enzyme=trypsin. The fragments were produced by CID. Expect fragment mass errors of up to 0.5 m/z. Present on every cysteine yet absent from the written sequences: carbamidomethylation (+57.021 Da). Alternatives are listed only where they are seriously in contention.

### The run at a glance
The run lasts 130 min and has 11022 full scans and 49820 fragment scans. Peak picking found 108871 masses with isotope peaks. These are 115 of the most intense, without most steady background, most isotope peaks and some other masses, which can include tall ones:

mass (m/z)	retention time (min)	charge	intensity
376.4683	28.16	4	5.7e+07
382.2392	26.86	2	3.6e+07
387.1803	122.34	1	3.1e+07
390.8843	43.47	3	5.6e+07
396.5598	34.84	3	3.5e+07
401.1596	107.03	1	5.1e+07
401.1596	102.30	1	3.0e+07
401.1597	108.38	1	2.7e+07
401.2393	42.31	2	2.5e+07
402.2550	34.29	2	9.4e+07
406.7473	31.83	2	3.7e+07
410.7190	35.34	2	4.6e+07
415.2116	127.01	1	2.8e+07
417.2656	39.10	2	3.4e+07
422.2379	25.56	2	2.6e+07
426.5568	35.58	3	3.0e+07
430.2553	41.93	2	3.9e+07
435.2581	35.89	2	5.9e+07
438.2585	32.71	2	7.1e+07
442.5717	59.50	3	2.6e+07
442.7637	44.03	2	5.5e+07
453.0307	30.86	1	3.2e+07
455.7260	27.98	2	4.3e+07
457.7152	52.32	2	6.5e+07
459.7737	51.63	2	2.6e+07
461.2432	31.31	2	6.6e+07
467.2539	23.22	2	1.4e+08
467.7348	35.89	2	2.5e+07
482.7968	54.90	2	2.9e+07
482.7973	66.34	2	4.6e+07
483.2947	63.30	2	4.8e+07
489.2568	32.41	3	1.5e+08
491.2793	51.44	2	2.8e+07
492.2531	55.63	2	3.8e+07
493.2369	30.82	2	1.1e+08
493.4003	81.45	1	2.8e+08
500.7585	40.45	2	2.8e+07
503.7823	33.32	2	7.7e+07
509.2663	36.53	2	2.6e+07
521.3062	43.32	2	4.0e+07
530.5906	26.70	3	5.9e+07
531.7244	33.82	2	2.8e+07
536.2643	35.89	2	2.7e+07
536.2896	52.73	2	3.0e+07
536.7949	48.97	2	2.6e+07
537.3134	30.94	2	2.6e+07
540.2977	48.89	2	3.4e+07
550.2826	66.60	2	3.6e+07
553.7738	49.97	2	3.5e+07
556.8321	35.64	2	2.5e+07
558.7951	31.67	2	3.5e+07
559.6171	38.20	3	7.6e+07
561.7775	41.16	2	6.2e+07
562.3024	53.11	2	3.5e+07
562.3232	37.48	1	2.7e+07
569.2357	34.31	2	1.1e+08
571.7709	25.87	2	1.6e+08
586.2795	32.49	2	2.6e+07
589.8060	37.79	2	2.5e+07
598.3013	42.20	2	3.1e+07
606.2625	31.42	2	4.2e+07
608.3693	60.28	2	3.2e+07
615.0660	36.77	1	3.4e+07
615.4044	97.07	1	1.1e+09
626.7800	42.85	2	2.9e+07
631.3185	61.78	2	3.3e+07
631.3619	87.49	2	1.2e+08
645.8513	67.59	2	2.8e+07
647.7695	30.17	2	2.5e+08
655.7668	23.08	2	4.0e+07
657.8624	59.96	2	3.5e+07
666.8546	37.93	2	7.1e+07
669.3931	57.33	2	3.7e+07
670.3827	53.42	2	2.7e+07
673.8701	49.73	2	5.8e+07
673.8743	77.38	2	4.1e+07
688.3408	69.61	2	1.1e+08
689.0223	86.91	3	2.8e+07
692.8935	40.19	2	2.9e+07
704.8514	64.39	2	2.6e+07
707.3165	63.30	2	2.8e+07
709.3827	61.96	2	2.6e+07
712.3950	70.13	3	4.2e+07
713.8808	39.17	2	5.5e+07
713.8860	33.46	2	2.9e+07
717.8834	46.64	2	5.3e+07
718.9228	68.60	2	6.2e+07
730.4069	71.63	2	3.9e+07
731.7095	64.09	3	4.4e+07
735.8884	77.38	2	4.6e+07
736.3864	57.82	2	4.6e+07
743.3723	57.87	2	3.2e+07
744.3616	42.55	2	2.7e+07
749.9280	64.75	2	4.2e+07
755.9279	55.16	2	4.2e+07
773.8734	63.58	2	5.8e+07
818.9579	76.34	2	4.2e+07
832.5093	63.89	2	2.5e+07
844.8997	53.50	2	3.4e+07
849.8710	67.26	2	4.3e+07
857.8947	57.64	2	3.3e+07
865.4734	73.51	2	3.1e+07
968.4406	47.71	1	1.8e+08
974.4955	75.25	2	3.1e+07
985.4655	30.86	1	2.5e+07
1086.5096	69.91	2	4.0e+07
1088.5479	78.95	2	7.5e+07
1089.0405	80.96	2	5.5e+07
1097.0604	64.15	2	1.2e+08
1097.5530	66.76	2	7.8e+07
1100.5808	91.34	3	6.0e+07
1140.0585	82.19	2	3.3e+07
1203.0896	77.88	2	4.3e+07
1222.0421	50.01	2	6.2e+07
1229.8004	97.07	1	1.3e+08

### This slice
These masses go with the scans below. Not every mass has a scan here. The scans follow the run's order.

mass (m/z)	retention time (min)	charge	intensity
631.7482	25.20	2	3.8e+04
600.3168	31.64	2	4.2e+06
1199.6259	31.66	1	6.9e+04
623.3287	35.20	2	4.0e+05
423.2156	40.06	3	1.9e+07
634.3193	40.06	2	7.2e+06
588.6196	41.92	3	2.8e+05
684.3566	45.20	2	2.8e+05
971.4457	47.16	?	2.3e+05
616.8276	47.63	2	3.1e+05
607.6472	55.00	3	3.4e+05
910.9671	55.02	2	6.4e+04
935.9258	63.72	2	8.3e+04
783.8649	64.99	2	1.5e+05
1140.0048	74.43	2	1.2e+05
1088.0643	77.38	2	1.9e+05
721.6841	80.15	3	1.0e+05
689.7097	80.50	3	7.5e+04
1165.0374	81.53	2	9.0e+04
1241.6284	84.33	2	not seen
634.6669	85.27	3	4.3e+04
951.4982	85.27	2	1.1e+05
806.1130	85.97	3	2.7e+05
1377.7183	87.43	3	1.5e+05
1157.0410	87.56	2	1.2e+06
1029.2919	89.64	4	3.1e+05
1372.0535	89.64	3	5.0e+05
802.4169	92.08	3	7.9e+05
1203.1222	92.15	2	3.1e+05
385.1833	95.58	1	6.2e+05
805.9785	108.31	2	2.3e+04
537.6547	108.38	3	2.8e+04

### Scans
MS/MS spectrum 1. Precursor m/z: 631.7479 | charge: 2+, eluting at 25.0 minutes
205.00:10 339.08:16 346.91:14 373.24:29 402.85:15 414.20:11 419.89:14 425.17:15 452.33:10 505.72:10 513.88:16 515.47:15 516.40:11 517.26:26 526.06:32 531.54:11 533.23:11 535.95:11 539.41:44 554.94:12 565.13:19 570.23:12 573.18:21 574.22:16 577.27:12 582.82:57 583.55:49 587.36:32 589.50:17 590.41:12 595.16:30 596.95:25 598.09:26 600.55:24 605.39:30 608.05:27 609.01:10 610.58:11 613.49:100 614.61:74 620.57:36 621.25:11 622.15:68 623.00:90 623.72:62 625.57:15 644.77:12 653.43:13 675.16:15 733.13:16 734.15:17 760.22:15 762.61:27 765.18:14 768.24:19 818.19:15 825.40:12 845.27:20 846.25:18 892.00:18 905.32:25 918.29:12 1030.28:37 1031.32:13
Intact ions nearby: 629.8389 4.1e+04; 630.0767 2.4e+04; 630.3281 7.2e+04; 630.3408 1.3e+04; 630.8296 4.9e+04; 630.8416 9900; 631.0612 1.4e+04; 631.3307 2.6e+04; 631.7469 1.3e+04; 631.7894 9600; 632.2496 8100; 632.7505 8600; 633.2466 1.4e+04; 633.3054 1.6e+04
Plausible peptides: no reliable match

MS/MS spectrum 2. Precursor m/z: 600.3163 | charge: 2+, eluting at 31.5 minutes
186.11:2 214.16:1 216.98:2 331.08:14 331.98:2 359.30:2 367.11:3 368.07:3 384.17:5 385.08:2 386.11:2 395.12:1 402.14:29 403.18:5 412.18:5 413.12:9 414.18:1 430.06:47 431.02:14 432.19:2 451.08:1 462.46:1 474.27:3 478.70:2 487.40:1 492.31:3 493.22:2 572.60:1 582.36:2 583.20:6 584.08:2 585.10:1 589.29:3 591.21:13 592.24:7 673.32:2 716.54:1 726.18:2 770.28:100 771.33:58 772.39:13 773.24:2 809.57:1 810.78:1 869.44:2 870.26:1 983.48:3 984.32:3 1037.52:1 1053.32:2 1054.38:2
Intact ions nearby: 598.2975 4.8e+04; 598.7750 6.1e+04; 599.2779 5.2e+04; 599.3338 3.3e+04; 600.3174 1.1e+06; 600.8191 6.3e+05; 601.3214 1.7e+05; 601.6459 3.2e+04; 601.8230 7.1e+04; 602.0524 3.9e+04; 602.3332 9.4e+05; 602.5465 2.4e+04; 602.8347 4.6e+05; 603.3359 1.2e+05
Plausible peptides:
  TDNVPAQDIVK (0.99)
Identified fragments:
  474.27 y4
  673.32 y6
  770.28 y7
  869.44 y8
  983.48 y9
  492.31 y9++
  331.08 b3
  430.06 b4
  1053.32 b10
  412.18 b4-H2O
  413.12 b4-NH3
  402.14 a4
  591.21 prec-H2O++
  414.18 b4-NH3 M+1
  431.02 b4 M+1
  771.33 y7 M+1
  870.26 y8 M+1

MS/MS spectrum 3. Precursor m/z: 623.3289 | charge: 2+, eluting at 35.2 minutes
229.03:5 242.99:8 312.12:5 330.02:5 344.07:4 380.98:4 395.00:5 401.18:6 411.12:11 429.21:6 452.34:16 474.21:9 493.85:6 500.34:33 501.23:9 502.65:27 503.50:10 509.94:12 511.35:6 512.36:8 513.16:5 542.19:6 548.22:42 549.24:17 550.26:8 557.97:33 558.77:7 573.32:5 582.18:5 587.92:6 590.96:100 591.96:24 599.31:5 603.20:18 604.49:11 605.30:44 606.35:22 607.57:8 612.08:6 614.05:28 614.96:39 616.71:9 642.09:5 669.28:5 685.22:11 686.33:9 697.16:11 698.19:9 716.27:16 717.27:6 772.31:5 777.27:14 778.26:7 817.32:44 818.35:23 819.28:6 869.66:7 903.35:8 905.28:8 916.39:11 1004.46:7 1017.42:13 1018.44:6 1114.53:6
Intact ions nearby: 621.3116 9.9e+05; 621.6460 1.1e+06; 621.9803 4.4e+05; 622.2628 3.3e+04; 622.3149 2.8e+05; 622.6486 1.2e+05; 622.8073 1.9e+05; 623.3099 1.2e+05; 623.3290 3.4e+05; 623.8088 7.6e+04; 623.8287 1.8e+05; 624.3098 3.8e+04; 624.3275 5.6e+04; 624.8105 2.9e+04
Plausible peptides:
  MPTVTIEQAQK (0.99)
Identified fragments:
  474.21 y4
  603.20 y5
  716.27 y6
  817.32 y7
  916.39 y8
  1017.42 y9
  1114.53 y10
  557.97 y10++
  229.03 b2
  330.02 b3
  429.21 b4
  772.31 b7
  500.34 y9-H2O++
  312.12 b3-H2O
  411.12 b4-H2O
  401.18 a4
  614.05 prec-H2O++
  717.27 y6 M+1
  818.35 y7 M+1
  1018.44 y9 M+1

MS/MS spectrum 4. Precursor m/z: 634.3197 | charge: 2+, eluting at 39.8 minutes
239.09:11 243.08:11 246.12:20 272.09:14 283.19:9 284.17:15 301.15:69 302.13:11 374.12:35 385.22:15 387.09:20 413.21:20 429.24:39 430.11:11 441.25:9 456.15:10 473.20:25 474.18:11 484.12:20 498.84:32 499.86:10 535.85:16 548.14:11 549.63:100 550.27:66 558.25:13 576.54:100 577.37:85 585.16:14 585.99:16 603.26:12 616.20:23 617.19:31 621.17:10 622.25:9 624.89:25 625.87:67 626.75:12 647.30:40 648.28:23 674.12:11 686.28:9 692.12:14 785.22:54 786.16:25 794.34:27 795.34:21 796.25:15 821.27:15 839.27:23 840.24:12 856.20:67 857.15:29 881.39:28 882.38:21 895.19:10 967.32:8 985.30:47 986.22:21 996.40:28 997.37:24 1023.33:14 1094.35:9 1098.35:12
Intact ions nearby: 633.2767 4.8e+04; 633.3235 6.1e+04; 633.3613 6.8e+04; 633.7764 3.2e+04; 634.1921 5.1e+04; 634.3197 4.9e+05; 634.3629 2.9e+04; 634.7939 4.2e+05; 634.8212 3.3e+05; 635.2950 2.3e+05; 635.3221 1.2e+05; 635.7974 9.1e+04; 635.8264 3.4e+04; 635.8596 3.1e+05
Plausible peptides:
  DGVDSFAFKPGK (0.99)
Identified fragments:
  301.15 y3
  429.24 y4
  647.30 y6
  794.34 y7
  881.39 y8
  441.25 y8++
  996.40 y9
  498.84 y9++
  272.09 b3
  387.09 b4
  621.17 b6
  692.12 b7
  839.27 b8
  967.32 b9
  283.19 y3-H2O
  558.25 y5-H2O
  456.15 b5-H2O
  603.26 b6-H2O
  674.12 b7-H2O
  821.27 b8-H2O
  430.11 y4 M+1
  840.24 b8 M+1

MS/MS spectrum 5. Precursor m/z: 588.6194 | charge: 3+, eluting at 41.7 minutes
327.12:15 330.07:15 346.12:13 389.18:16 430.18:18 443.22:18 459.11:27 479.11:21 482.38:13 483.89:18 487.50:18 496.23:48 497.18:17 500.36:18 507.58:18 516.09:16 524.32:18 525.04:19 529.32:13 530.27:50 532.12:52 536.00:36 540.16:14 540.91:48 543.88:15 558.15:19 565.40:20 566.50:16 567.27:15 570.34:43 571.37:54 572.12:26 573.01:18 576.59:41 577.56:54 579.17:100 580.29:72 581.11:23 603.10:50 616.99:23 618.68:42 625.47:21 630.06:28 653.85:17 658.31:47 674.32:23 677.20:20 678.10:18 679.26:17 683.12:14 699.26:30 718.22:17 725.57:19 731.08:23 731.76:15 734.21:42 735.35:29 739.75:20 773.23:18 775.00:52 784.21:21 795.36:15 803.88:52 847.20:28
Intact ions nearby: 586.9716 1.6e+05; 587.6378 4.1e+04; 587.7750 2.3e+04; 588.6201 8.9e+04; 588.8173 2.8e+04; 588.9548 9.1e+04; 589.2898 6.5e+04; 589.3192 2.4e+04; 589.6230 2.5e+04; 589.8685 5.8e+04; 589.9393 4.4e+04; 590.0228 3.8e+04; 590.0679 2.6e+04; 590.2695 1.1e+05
Plausible peptides:
  ASEEDKLPSGFAEEVR (0.80)
  something unlisted (0.20)
Identified fragments:
  603.10 y5
  496.23 y9++
  674.32 y12++
  803.88 y14++
  536.00 y14+++
  773.23 b7
  479.11 b9++
  507.58 b10++
  795.36 b15++
  532.12 y4 or b5
  616.99 y11++ or b12++

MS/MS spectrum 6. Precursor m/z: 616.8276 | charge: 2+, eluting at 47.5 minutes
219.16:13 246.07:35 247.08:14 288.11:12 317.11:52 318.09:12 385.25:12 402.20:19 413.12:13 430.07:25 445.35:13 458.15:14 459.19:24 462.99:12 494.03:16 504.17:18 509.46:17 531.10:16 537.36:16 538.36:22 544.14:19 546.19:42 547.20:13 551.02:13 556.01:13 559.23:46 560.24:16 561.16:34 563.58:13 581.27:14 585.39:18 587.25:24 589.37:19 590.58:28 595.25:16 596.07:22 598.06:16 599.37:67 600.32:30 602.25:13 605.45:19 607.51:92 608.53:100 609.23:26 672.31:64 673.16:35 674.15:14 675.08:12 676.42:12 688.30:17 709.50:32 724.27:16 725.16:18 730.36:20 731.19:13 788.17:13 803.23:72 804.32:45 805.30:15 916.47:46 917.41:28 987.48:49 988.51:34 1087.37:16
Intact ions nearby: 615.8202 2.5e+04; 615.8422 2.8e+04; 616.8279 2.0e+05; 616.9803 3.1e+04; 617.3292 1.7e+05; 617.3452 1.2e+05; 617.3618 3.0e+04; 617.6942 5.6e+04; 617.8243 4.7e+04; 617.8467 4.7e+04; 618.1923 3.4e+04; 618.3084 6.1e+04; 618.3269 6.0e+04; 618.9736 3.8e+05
Plausible peptides:
  MNALMLNQGLK (0.99)
Identified fragments:
  317.11 y3
  559.23 y5
  672.31 y6
  803.23 y7
  916.47 y8
  987.48 y9
  246.07 b2
  430.07 b4
  561.16 b5
  788.17 b7
  413.12 b4-NH3
  544.14 b5-NH3
  402.20 y7++ or a4
  607.51 prec-H2O++
  560.24 y5 M+1
  673.16 y6 M+1
  804.32 y7 M+1
  917.41 y8 M+1
  988.51 y9 M+1

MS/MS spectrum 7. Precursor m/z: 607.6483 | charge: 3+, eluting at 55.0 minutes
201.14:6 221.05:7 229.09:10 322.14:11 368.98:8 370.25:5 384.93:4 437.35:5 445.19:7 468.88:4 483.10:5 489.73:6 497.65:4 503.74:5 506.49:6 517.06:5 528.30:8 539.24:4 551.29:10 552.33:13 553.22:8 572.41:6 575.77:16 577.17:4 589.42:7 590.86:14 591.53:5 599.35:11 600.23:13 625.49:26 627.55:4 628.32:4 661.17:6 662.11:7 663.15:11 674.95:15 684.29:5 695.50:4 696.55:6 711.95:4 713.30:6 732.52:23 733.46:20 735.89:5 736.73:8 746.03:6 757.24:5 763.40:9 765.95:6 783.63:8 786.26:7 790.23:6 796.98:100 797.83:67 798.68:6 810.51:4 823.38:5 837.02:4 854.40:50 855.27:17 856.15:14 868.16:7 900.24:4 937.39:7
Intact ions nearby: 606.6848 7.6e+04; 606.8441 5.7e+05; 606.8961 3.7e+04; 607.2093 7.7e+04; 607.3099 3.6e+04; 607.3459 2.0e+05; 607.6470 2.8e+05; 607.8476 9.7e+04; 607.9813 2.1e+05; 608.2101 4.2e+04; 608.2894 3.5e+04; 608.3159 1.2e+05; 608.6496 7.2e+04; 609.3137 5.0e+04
Plausible peptides:
  LDEDVVIANLDADKYK (0.99)
Identified fragments:
  575.77 y10++
  625.49 y11++
  674.95 y12++
  732.52 y13++
  796.98 y14++
  854.40 y15++
  229.09 b2
  599.35 b11++
  201.14 a2

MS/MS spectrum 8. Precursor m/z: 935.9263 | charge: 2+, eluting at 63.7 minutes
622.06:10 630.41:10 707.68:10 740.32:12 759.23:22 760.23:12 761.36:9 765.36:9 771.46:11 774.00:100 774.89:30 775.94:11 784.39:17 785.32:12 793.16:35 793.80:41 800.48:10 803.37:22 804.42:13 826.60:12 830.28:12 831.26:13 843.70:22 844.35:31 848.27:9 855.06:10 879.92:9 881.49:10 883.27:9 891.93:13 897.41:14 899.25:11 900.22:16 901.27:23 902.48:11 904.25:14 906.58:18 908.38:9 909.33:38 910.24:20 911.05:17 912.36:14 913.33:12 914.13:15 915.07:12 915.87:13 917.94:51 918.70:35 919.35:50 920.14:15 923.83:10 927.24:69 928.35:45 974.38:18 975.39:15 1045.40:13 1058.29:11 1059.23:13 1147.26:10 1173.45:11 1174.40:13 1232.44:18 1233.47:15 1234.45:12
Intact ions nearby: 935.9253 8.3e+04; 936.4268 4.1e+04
Plausible peptides:
  FFNMVSSMPAPVSDADR (0.90)
Identified fragments:
  759.23 y7
  830.28 y8
  1058.29 y10
  1232.44 y12
  622.06 b5-NH3
  760.23 y7 M+1
  1233.47 y12 M+1

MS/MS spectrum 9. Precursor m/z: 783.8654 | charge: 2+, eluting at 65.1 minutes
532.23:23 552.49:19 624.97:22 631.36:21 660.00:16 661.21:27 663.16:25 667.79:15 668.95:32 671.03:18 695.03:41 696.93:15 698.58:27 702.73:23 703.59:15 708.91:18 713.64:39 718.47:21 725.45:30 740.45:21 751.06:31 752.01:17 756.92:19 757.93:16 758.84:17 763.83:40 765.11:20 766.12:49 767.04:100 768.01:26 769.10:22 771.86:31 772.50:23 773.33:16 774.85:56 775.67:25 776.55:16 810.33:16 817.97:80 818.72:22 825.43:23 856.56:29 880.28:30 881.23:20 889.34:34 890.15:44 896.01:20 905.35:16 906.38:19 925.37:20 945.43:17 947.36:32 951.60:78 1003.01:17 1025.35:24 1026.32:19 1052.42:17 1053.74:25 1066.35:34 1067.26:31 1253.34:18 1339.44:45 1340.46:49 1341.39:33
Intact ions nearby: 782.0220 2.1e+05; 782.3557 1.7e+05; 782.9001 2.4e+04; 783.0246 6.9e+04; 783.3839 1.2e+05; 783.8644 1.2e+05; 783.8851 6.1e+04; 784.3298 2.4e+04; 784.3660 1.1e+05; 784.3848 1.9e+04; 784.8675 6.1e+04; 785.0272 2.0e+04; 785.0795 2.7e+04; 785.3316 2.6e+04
Plausible peptides:
  VQSWWEENDVFK (0.90)
Identified fragments:
  751.06 y6
  880.28 y7
  1066.35 y8
  1339.44 y10
  945.43 b7
  774.85 prec-H2O++
  752.01 y6 M+1
  881.23 y7 M+1

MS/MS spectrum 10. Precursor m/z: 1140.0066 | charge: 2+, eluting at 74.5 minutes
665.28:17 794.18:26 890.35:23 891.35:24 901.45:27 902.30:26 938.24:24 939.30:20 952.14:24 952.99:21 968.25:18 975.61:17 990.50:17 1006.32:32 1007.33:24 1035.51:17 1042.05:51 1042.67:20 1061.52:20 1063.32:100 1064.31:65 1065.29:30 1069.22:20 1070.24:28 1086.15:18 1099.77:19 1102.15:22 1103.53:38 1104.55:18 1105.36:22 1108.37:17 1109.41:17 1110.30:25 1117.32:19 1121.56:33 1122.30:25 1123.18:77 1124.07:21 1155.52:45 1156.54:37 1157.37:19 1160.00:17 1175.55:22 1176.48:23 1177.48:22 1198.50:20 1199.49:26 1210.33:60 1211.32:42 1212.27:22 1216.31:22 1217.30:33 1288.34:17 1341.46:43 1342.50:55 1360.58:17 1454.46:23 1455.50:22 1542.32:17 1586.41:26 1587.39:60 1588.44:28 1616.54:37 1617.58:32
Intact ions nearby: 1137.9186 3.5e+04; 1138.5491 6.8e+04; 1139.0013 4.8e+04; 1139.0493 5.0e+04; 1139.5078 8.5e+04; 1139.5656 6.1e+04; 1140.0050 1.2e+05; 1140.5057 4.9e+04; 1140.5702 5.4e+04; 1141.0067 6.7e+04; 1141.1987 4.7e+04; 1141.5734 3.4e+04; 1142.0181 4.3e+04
Plausible peptides:
  FGGDTPYSLMFGPDICGTDTK (0.90)
Identified fragments:
  794.18 y7
  1006.32 y9
  1063.32 y10
  1210.33 y11
  1341.46 y12
  1454.46 y13
  901.45 y16++
  938.24 b9
  1069.22 b10
  1216.31 b11
  1198.50 b11-H2O
  1007.33 y9 M+1
  1064.31 y10 M+1
  1211.32 y11 M+1
  1455.50 y13 M+1

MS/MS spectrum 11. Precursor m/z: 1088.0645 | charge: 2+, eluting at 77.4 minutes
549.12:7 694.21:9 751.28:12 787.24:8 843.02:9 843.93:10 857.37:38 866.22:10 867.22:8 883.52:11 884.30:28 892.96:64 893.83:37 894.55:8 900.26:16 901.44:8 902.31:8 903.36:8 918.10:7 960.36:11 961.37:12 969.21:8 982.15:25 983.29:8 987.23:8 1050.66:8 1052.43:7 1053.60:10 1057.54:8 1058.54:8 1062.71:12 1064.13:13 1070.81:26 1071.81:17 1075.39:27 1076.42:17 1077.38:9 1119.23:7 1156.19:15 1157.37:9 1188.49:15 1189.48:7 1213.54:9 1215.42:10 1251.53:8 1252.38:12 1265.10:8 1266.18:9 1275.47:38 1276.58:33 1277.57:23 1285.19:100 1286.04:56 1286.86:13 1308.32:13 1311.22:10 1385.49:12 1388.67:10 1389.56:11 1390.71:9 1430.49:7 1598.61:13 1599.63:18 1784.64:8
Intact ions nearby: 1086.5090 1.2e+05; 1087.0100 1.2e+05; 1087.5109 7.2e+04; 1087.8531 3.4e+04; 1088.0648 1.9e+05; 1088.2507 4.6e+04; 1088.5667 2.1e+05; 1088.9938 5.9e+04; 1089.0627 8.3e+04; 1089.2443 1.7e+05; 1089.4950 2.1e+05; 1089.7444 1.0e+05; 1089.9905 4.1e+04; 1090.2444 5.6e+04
Plausible peptides:
  VISEGDWLSLN[+0.9840]GSTGEVILGK (0.90)
Identified fragments:
  903.36 y9
  960.36 y10
  1075.39 y11
  1188.49 y12
  1275.47 y13
  1388.67 y14
  982.15 y19++
  787.24 b7
  900.26 b8
  987.23 b9
  1215.42 b11
  1057.54 y11-H2O
  969.21 b9-H2O
  901.44 b8 M+1
  1076.42 y11 M+1
  1189.48 y12 M+1
  1276.58 y13 M+1
  1389.56 y14 M+1

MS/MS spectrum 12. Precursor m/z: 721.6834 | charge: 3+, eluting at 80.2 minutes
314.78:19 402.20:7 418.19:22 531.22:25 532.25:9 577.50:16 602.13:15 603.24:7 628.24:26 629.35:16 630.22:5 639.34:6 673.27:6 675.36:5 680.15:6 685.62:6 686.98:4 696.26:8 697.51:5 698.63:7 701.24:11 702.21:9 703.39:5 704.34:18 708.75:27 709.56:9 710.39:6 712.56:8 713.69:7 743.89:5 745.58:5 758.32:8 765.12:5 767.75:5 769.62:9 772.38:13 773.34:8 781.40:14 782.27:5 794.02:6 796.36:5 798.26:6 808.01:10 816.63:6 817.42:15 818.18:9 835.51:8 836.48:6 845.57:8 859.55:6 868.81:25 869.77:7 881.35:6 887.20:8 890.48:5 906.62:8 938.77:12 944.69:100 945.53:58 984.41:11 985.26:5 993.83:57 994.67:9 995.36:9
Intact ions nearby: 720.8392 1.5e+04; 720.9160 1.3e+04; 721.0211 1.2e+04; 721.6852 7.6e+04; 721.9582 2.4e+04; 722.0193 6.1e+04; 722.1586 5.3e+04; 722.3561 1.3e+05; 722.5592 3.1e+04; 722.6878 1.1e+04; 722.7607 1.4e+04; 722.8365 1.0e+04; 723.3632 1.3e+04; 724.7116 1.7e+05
Plausible peptides:
  EHYLNTEEFIDAVAENLR (0.99)
Identified fragments:
  531.22 y4
  602.13 y5
  701.24 y6
  772.38 y7
  758.32 b6
  696.26 b11++
  781.40 b13++
  881.35 b15++
  938.77 b16++
  995.36 b17++
  808.01 b14-H2O++
  887.20 b7 or y8
  532.25 y4 M+1
  603.24 y5 M+1
  773.34 y7 M+1

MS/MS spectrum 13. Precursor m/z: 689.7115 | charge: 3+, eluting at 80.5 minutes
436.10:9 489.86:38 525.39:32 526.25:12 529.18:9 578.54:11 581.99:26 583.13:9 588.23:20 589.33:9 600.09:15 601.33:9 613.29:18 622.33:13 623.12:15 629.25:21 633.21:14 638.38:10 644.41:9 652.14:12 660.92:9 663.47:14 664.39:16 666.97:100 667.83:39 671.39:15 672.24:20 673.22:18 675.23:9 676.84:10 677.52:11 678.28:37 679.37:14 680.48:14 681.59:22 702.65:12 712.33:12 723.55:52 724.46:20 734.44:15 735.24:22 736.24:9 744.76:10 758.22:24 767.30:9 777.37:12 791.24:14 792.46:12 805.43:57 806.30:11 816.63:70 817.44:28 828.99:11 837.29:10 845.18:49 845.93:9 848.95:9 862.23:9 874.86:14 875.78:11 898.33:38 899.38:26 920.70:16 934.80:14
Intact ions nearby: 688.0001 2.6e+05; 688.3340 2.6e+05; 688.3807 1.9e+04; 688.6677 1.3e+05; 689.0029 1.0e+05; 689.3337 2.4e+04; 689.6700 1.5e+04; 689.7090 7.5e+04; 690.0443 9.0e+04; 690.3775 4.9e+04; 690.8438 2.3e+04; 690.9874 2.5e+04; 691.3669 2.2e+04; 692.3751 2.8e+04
Plausible peptides:
  SNAYWLGLLAHLQAASVPR (0.99)
Identified fragments:
  529.18 y5
  489.86 y9++
  525.39 y10++
  581.99 y11++
  638.38 y12++
  666.97 y13++
  723.55 y14++
  816.63 y15++
  436.10 b4
  622.33 b5
  735.24 b6
  734.44 b13++
  805.43 b15++
  848.95 b16++
  898.33 y16++ or b17++
  736.24 b6 M+1

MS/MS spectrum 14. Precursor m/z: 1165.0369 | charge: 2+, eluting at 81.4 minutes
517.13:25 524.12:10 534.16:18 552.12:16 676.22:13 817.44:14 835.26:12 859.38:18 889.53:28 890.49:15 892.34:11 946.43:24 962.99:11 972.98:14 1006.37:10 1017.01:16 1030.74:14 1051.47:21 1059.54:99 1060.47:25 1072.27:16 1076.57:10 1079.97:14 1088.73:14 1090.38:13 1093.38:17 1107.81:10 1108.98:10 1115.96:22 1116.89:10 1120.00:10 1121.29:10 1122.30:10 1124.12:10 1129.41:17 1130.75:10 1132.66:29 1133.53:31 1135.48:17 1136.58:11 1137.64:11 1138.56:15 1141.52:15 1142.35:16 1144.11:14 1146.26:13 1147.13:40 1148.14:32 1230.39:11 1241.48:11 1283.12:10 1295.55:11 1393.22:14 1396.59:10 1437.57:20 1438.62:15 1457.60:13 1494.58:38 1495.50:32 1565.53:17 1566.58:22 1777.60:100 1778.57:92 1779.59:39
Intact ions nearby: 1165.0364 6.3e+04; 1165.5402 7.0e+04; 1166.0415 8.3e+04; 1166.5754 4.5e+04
Plausible peptides:
  GLM[+15.9949]SFPDAGPTSTDFIEDWVK (0.99)
Identified fragments:
  676.22 y5
  1051.47 y8
  1437.57 y12
  1494.58 y13
  1565.53 y14
  1777.60 y16
  889.53 y16++
  962.99 y17++
  1006.37 y18++
  1079.97 y19++
  552.12 b5
  835.26 b8
  892.34 b9
  1090.38 b11
  1135.48 y9-NH3
  534.16 b5-H2O
  817.44 b8-H2O
  1072.27 b11-H2O
  524.12 a5
  1438.62 y12 M+1
  1495.50 y13 M+1
  1778.57 y16 M+1

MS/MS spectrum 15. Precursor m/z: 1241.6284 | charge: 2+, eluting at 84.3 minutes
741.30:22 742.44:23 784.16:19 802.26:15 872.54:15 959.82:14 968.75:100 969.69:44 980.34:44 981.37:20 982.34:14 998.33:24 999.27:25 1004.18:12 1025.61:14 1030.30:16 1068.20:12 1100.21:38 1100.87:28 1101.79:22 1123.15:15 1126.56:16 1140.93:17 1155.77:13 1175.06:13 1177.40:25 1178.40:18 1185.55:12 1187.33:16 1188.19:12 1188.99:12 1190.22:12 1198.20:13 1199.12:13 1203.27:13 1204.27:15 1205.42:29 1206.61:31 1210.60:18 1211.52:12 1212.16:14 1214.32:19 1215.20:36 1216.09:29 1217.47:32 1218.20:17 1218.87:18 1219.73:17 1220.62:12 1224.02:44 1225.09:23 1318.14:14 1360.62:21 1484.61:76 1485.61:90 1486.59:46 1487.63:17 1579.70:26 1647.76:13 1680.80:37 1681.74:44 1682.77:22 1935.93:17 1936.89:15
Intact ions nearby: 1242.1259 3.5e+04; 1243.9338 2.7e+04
Plausible peptides: unidentified

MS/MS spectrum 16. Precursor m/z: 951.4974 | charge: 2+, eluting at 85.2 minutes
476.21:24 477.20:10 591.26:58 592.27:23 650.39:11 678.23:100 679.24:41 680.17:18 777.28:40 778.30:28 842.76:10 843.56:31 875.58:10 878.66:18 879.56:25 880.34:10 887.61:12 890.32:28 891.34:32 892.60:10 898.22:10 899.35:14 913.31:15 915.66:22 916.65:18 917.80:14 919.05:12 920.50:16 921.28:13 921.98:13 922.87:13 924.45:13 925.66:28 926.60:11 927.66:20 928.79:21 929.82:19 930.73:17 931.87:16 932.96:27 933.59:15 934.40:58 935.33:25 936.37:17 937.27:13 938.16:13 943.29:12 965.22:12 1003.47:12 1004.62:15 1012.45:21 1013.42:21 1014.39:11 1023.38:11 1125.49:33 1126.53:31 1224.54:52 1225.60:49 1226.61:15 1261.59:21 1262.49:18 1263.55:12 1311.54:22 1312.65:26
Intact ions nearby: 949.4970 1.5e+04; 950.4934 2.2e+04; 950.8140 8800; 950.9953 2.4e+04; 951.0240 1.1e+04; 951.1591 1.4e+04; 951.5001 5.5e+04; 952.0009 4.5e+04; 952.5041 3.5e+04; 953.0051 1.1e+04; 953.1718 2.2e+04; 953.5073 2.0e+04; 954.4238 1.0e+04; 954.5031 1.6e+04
Plausible peptides:
  VLDELEEALLVSDFGPR (0.90)
Identified fragments:
  476.21 y4
  591.26 y5
  678.23 y6
  777.28 y7
  890.32 y8
  1003.47 y9
  899.35 b8
  1012.45 b9
  1125.49 b10
  1224.54 b11
  1311.54 b12
  477.20 y4 M+1
  592.27 y5 M+1
  679.24 y6 M+1
  1225.60 b11 M+1

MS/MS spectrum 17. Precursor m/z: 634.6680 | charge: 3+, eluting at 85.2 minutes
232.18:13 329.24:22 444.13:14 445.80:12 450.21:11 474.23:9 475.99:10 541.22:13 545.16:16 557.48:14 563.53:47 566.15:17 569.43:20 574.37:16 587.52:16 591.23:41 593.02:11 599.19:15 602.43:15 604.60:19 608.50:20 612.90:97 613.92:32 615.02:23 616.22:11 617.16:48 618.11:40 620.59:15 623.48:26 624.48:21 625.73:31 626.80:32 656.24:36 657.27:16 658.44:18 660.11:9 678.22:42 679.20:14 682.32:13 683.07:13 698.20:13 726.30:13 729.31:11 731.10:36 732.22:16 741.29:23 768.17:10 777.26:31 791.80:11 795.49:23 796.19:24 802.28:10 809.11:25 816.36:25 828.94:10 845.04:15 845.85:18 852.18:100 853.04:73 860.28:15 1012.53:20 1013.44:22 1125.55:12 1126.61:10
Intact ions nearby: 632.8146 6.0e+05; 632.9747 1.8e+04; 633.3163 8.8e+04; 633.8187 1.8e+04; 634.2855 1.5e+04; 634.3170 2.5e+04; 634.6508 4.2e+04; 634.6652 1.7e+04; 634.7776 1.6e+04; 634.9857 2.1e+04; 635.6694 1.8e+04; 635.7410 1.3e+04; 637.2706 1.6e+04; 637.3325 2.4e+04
The same neutral mass as scan 16, in a different charge state and at about the same time. Shared peaks include that scan's b9, b10, y5, y6 and y7.
Plausible peptides:
  VLDELEEALLVSDFGPR (0.90)
Identified fragments:
  329.24 y3
  591.23 y5
  678.22 y6
  777.26 y7
  445.80 y8++
  602.43 y11++
  845.85 y15++
  450.21 b8++
  1012.53 b9
  1125.55 b10
  563.53 b10++
  612.90 b11++
  656.24 b12++
  679.20 y6 M+1
  1126.61 b10 M+1

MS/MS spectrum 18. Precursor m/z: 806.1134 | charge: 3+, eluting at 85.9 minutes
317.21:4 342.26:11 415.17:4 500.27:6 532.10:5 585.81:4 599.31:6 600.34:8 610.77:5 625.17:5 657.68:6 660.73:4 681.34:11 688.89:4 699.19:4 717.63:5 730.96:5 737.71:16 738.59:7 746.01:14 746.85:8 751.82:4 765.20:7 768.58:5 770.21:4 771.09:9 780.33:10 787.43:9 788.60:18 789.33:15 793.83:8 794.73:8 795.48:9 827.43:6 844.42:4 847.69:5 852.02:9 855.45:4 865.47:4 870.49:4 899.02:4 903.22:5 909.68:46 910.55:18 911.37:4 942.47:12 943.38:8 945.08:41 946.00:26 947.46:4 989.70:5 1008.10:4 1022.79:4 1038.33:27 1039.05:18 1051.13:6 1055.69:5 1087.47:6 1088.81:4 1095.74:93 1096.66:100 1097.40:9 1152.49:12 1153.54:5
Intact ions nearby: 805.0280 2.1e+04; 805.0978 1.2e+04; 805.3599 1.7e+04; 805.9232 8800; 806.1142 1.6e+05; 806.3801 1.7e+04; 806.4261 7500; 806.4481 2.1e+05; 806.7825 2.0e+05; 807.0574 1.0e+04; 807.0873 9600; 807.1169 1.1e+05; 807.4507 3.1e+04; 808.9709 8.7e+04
Plausible peptides:
  ILDWADIVNAHIISGPGIVDGLK (0.99)
Identified fragments:
  317.21 y3
  855.45 y9
  942.47 y10
  1055.69 y11
  688.89 y14++
  746.01 y15++
  795.48 y16++
  852.02 y17++
  909.68 y18++
  945.08 y19++
  1038.33 y20++
  1095.74 y21++
  1152.49 y22++
  342.26 b3
  599.31 b5
  827.43 b7
  681.34 b12++
  780.33 y8-H2O
  943.38 y10 M+1

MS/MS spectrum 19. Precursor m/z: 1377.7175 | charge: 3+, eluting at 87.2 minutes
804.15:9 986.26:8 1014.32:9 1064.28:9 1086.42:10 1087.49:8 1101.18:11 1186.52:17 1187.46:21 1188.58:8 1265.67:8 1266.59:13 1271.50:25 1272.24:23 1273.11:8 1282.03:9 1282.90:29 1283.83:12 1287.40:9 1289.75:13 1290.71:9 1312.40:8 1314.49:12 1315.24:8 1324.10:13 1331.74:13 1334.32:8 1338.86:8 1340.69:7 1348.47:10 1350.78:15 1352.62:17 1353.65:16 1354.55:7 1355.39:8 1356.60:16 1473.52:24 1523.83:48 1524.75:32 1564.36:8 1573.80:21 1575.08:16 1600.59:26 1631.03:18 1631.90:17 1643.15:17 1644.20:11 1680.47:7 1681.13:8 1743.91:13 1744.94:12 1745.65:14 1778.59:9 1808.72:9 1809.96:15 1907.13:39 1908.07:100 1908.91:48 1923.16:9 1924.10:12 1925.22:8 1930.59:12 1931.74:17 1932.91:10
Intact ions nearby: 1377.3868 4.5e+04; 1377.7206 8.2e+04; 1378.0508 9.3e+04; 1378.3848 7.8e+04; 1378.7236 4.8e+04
Plausible peptides:
  M[+15.9949]GIPVEEVDVPVVGGHAGITILPLFSQ[+0.9840]ATPAANLSEEDLK (0.30)
  M[+15.9949]GIPVEEVDVPVVGGHAGITILPLFSQATPAAN[+0.9840]LSEEDLK (0.10)
  something unlisted (0.60)
Identified fragments under the best match:
  1186.52 y11
  1287.40 y12
  1931.74 y18
  1523.83 y30++
  1573.80 y31++
  1631.03 y32++
  1680.47 y33++
  1907.13 y37++
  1272.24 y37+++
  986.26 b9
  1473.52 b29++
  1340.69 y13-H2O
  1338.86 y26-H2O++
  1564.36 y31-H2O++
  1932.91 y18 M+1

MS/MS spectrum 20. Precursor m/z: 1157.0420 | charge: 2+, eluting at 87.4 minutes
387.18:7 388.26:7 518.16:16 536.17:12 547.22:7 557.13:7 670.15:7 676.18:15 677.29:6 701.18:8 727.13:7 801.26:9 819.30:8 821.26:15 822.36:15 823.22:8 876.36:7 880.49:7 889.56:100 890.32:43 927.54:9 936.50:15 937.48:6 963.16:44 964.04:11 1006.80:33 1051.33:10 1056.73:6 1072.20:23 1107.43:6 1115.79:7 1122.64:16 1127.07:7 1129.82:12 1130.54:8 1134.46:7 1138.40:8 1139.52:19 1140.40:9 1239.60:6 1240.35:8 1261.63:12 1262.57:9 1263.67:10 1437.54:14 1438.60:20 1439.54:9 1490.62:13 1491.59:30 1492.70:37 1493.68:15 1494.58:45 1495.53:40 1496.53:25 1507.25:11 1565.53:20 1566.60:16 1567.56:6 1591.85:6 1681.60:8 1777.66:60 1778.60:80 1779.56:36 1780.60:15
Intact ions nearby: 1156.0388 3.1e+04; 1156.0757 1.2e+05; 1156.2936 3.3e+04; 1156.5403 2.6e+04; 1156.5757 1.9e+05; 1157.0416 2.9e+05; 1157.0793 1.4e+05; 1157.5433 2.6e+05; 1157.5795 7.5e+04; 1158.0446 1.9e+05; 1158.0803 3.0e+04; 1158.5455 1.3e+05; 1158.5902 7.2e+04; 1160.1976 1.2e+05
Relative to scan 14, the neutral mass is about 15.99 Da lighter. Recurring here: scan 14's y8, y12, y13, y14, y16, y16++, y17++ and y18++. Moved by the same mass, divided by the ion's charge: that scan's b5 to 536.17, b8 to 819.30, b9 to 876.36, y19++ to 1072.20.
Plausible peptides:
  GLMSFPDAGPTSTDFIEDWVK (0.98)
Identified fragments:
  547.22 y4
  676.18 y5
  936.50 y7
  1051.33 y8
  1239.60 y10
  1437.54 y12
  1494.58 y13
  1565.53 y14
  1777.66 y16
  889.56 y16++
  963.16 y17++
  1006.80 y18++
  1072.20 y19++
  536.17 b5
  819.30 b8
  876.36 b9
  1134.46 y9-H2O
  880.49 y16-H2O++
  518.16 b5-H2O
  801.26 b8-H2O
  677.29 y5 M+1
  937.48 y7 M+1
  1495.53 y13 M+1
  1566.60 y14 M+1
  1778.60 y16 M+1

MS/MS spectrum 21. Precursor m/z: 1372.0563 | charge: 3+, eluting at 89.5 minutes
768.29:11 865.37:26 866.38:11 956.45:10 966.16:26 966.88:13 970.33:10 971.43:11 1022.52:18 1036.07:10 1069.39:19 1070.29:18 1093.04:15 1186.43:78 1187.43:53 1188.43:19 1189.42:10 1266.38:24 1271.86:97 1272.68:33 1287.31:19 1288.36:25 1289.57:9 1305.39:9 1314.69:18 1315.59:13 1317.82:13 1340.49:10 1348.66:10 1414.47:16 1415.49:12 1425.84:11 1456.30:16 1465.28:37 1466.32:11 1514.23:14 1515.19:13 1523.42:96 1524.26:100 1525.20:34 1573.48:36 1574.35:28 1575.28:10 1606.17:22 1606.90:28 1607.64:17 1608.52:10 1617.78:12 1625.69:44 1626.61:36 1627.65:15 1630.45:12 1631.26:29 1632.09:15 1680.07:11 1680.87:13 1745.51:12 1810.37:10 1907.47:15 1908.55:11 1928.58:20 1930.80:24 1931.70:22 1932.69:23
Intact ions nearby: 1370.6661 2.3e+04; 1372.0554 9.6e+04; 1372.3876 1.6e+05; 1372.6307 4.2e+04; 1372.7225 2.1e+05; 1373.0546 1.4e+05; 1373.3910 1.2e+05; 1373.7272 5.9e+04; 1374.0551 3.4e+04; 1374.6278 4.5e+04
Plausible peptides:
  MGIPVEEVDVPVVGGHAGITILPLFSQATPAANLSEEDLK (0.90)
Identified fragments:
  1186.43 y11
  1287.31 y12
  1573.48 y15
  1930.80 y18
  1022.52 y19++
  1523.42 y30++
  1630.45 y32++
  1680.07 y33++
  1271.86 y37+++
  970.33 b9
  1069.39 b10
  1036.07 b21++
  1314.69 b26++
  1414.47 b28++
  1340.49 y13-H2O
  1187.43 y11 M+1
  1574.35 y15 M+1
  1931.70 y18 M+1

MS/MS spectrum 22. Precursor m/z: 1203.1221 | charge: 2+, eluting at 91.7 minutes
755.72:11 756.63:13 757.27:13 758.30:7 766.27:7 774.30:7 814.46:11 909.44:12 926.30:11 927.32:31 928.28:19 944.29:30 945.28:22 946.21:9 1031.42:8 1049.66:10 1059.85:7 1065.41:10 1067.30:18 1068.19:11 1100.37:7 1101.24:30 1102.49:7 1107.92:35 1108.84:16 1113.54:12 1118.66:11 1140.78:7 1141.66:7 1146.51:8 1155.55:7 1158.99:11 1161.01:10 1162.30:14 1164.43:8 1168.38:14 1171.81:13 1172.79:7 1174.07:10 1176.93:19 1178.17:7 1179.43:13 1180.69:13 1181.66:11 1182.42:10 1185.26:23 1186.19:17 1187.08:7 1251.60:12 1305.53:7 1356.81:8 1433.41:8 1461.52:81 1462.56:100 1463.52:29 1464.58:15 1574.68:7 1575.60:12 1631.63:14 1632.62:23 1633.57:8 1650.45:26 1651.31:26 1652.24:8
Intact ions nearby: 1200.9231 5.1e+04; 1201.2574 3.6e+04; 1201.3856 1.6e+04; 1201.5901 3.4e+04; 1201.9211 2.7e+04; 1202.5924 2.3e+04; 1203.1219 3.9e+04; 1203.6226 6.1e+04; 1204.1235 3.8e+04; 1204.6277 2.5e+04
Plausible peptides:
  NIGFAEAAGLPLAIETAYEGLER (0.90)
Identified fragments:
  766.27 y6
  1067.30 y9
  1251.60 y11
  1461.52 y13
  1574.68 y14
  1631.63 y15
  774.30 b8
  944.29 b10
  757.27 b8-NH3
  926.30 b10-H2O
  927.32 b10-NH3
  758.30 b8-NH3 M+1
  928.28 b10-NH3 M+1
  945.28 b10 M+1
  1068.19 y9 M+1

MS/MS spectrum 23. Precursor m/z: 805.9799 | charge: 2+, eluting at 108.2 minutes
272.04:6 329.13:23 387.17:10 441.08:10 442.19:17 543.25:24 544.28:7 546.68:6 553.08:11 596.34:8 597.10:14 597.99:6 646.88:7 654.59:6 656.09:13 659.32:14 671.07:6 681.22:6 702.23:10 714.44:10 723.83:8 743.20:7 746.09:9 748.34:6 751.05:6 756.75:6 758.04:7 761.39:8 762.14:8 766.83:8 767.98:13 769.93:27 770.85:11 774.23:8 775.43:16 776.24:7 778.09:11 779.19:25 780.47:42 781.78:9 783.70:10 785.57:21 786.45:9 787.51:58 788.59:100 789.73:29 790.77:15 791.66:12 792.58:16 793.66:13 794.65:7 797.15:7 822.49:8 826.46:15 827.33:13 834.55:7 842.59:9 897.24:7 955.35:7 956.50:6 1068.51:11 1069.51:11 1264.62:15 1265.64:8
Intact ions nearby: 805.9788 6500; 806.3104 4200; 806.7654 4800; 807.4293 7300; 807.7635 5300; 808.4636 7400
Plausible peptides:
  DLVSSLVAGLLTIGPR (0.99)
Identified fragments:
  272.04 y2
  329.13 y3
  442.19 y4
  543.25 y5
  826.46 y8
  748.34 y15++
  714.44 b7
  955.35 b10
  1068.51 b11
  1264.62 b13-H2O
  387.17 a4
  797.15 prec-H2O++
  544.28 y5 M+1
  1265.64 b13-H2O M+1

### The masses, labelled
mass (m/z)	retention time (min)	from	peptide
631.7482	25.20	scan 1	unknown
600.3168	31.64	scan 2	TDNVPAQDIVK
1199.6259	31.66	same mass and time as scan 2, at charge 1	TDNVPAQDIVK
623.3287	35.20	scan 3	MPTVTIEQAQK
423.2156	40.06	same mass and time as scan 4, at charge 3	DGVDSFAFKPGK
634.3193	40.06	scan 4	DGVDSFAFKPGK
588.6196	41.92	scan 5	ASEEDKLPSGFAEEVR (uncertain)
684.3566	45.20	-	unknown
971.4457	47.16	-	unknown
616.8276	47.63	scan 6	MNALMLNQGLK
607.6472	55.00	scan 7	LDEDVVIANLDADKYK
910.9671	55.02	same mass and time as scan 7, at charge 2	LDEDVVIANLDADKYK
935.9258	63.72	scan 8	FFNMVSSMPAPVSDADR
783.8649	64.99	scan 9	VQSWWEENDVFK
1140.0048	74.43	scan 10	FGGDTPYSLMFGPDICGTDTK
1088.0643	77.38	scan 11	VISEGDWLSLN[+0.9840]GSTGEVILGK
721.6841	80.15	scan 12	EHYLNTEEFIDAVAENLR
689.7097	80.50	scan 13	SNAYWLGLLAHLQAASVPR
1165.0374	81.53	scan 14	GLM[+15.9949]SFPDAGPTSTDFIEDWVK
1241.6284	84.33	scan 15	unknown
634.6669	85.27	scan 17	VLDELEEALLVSDFGPR
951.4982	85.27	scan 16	VLDELEEALLVSDFGPR
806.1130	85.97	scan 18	ILDWADIVNAHIISGPGIVDGLK
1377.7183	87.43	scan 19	M[+15.9949]GIPVEEVDVPVVGGHAGITILPLFSQ[+0.9840]ATPAANLSEEDLK (only a guess)
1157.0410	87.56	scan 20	GLMSFPDAGPTSTDFIEDWVK
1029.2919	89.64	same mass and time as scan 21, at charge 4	MGIPVEEVDVPVVGGHAGITILPLFSQATPAANLSEEDLK
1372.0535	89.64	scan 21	MGIPVEEVDVPVVGGHAGITILPLFSQATPAANLSEEDLK
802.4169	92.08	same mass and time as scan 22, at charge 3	NIGFAEAAGLPLAIETAYEGLER
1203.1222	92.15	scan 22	NIGFAEAAGLPLAIETAYEGLER
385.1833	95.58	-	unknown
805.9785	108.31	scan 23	DLVSSLVAGLLTIGPR
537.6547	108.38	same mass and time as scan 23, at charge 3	DLVSSLVAGLLTIGPR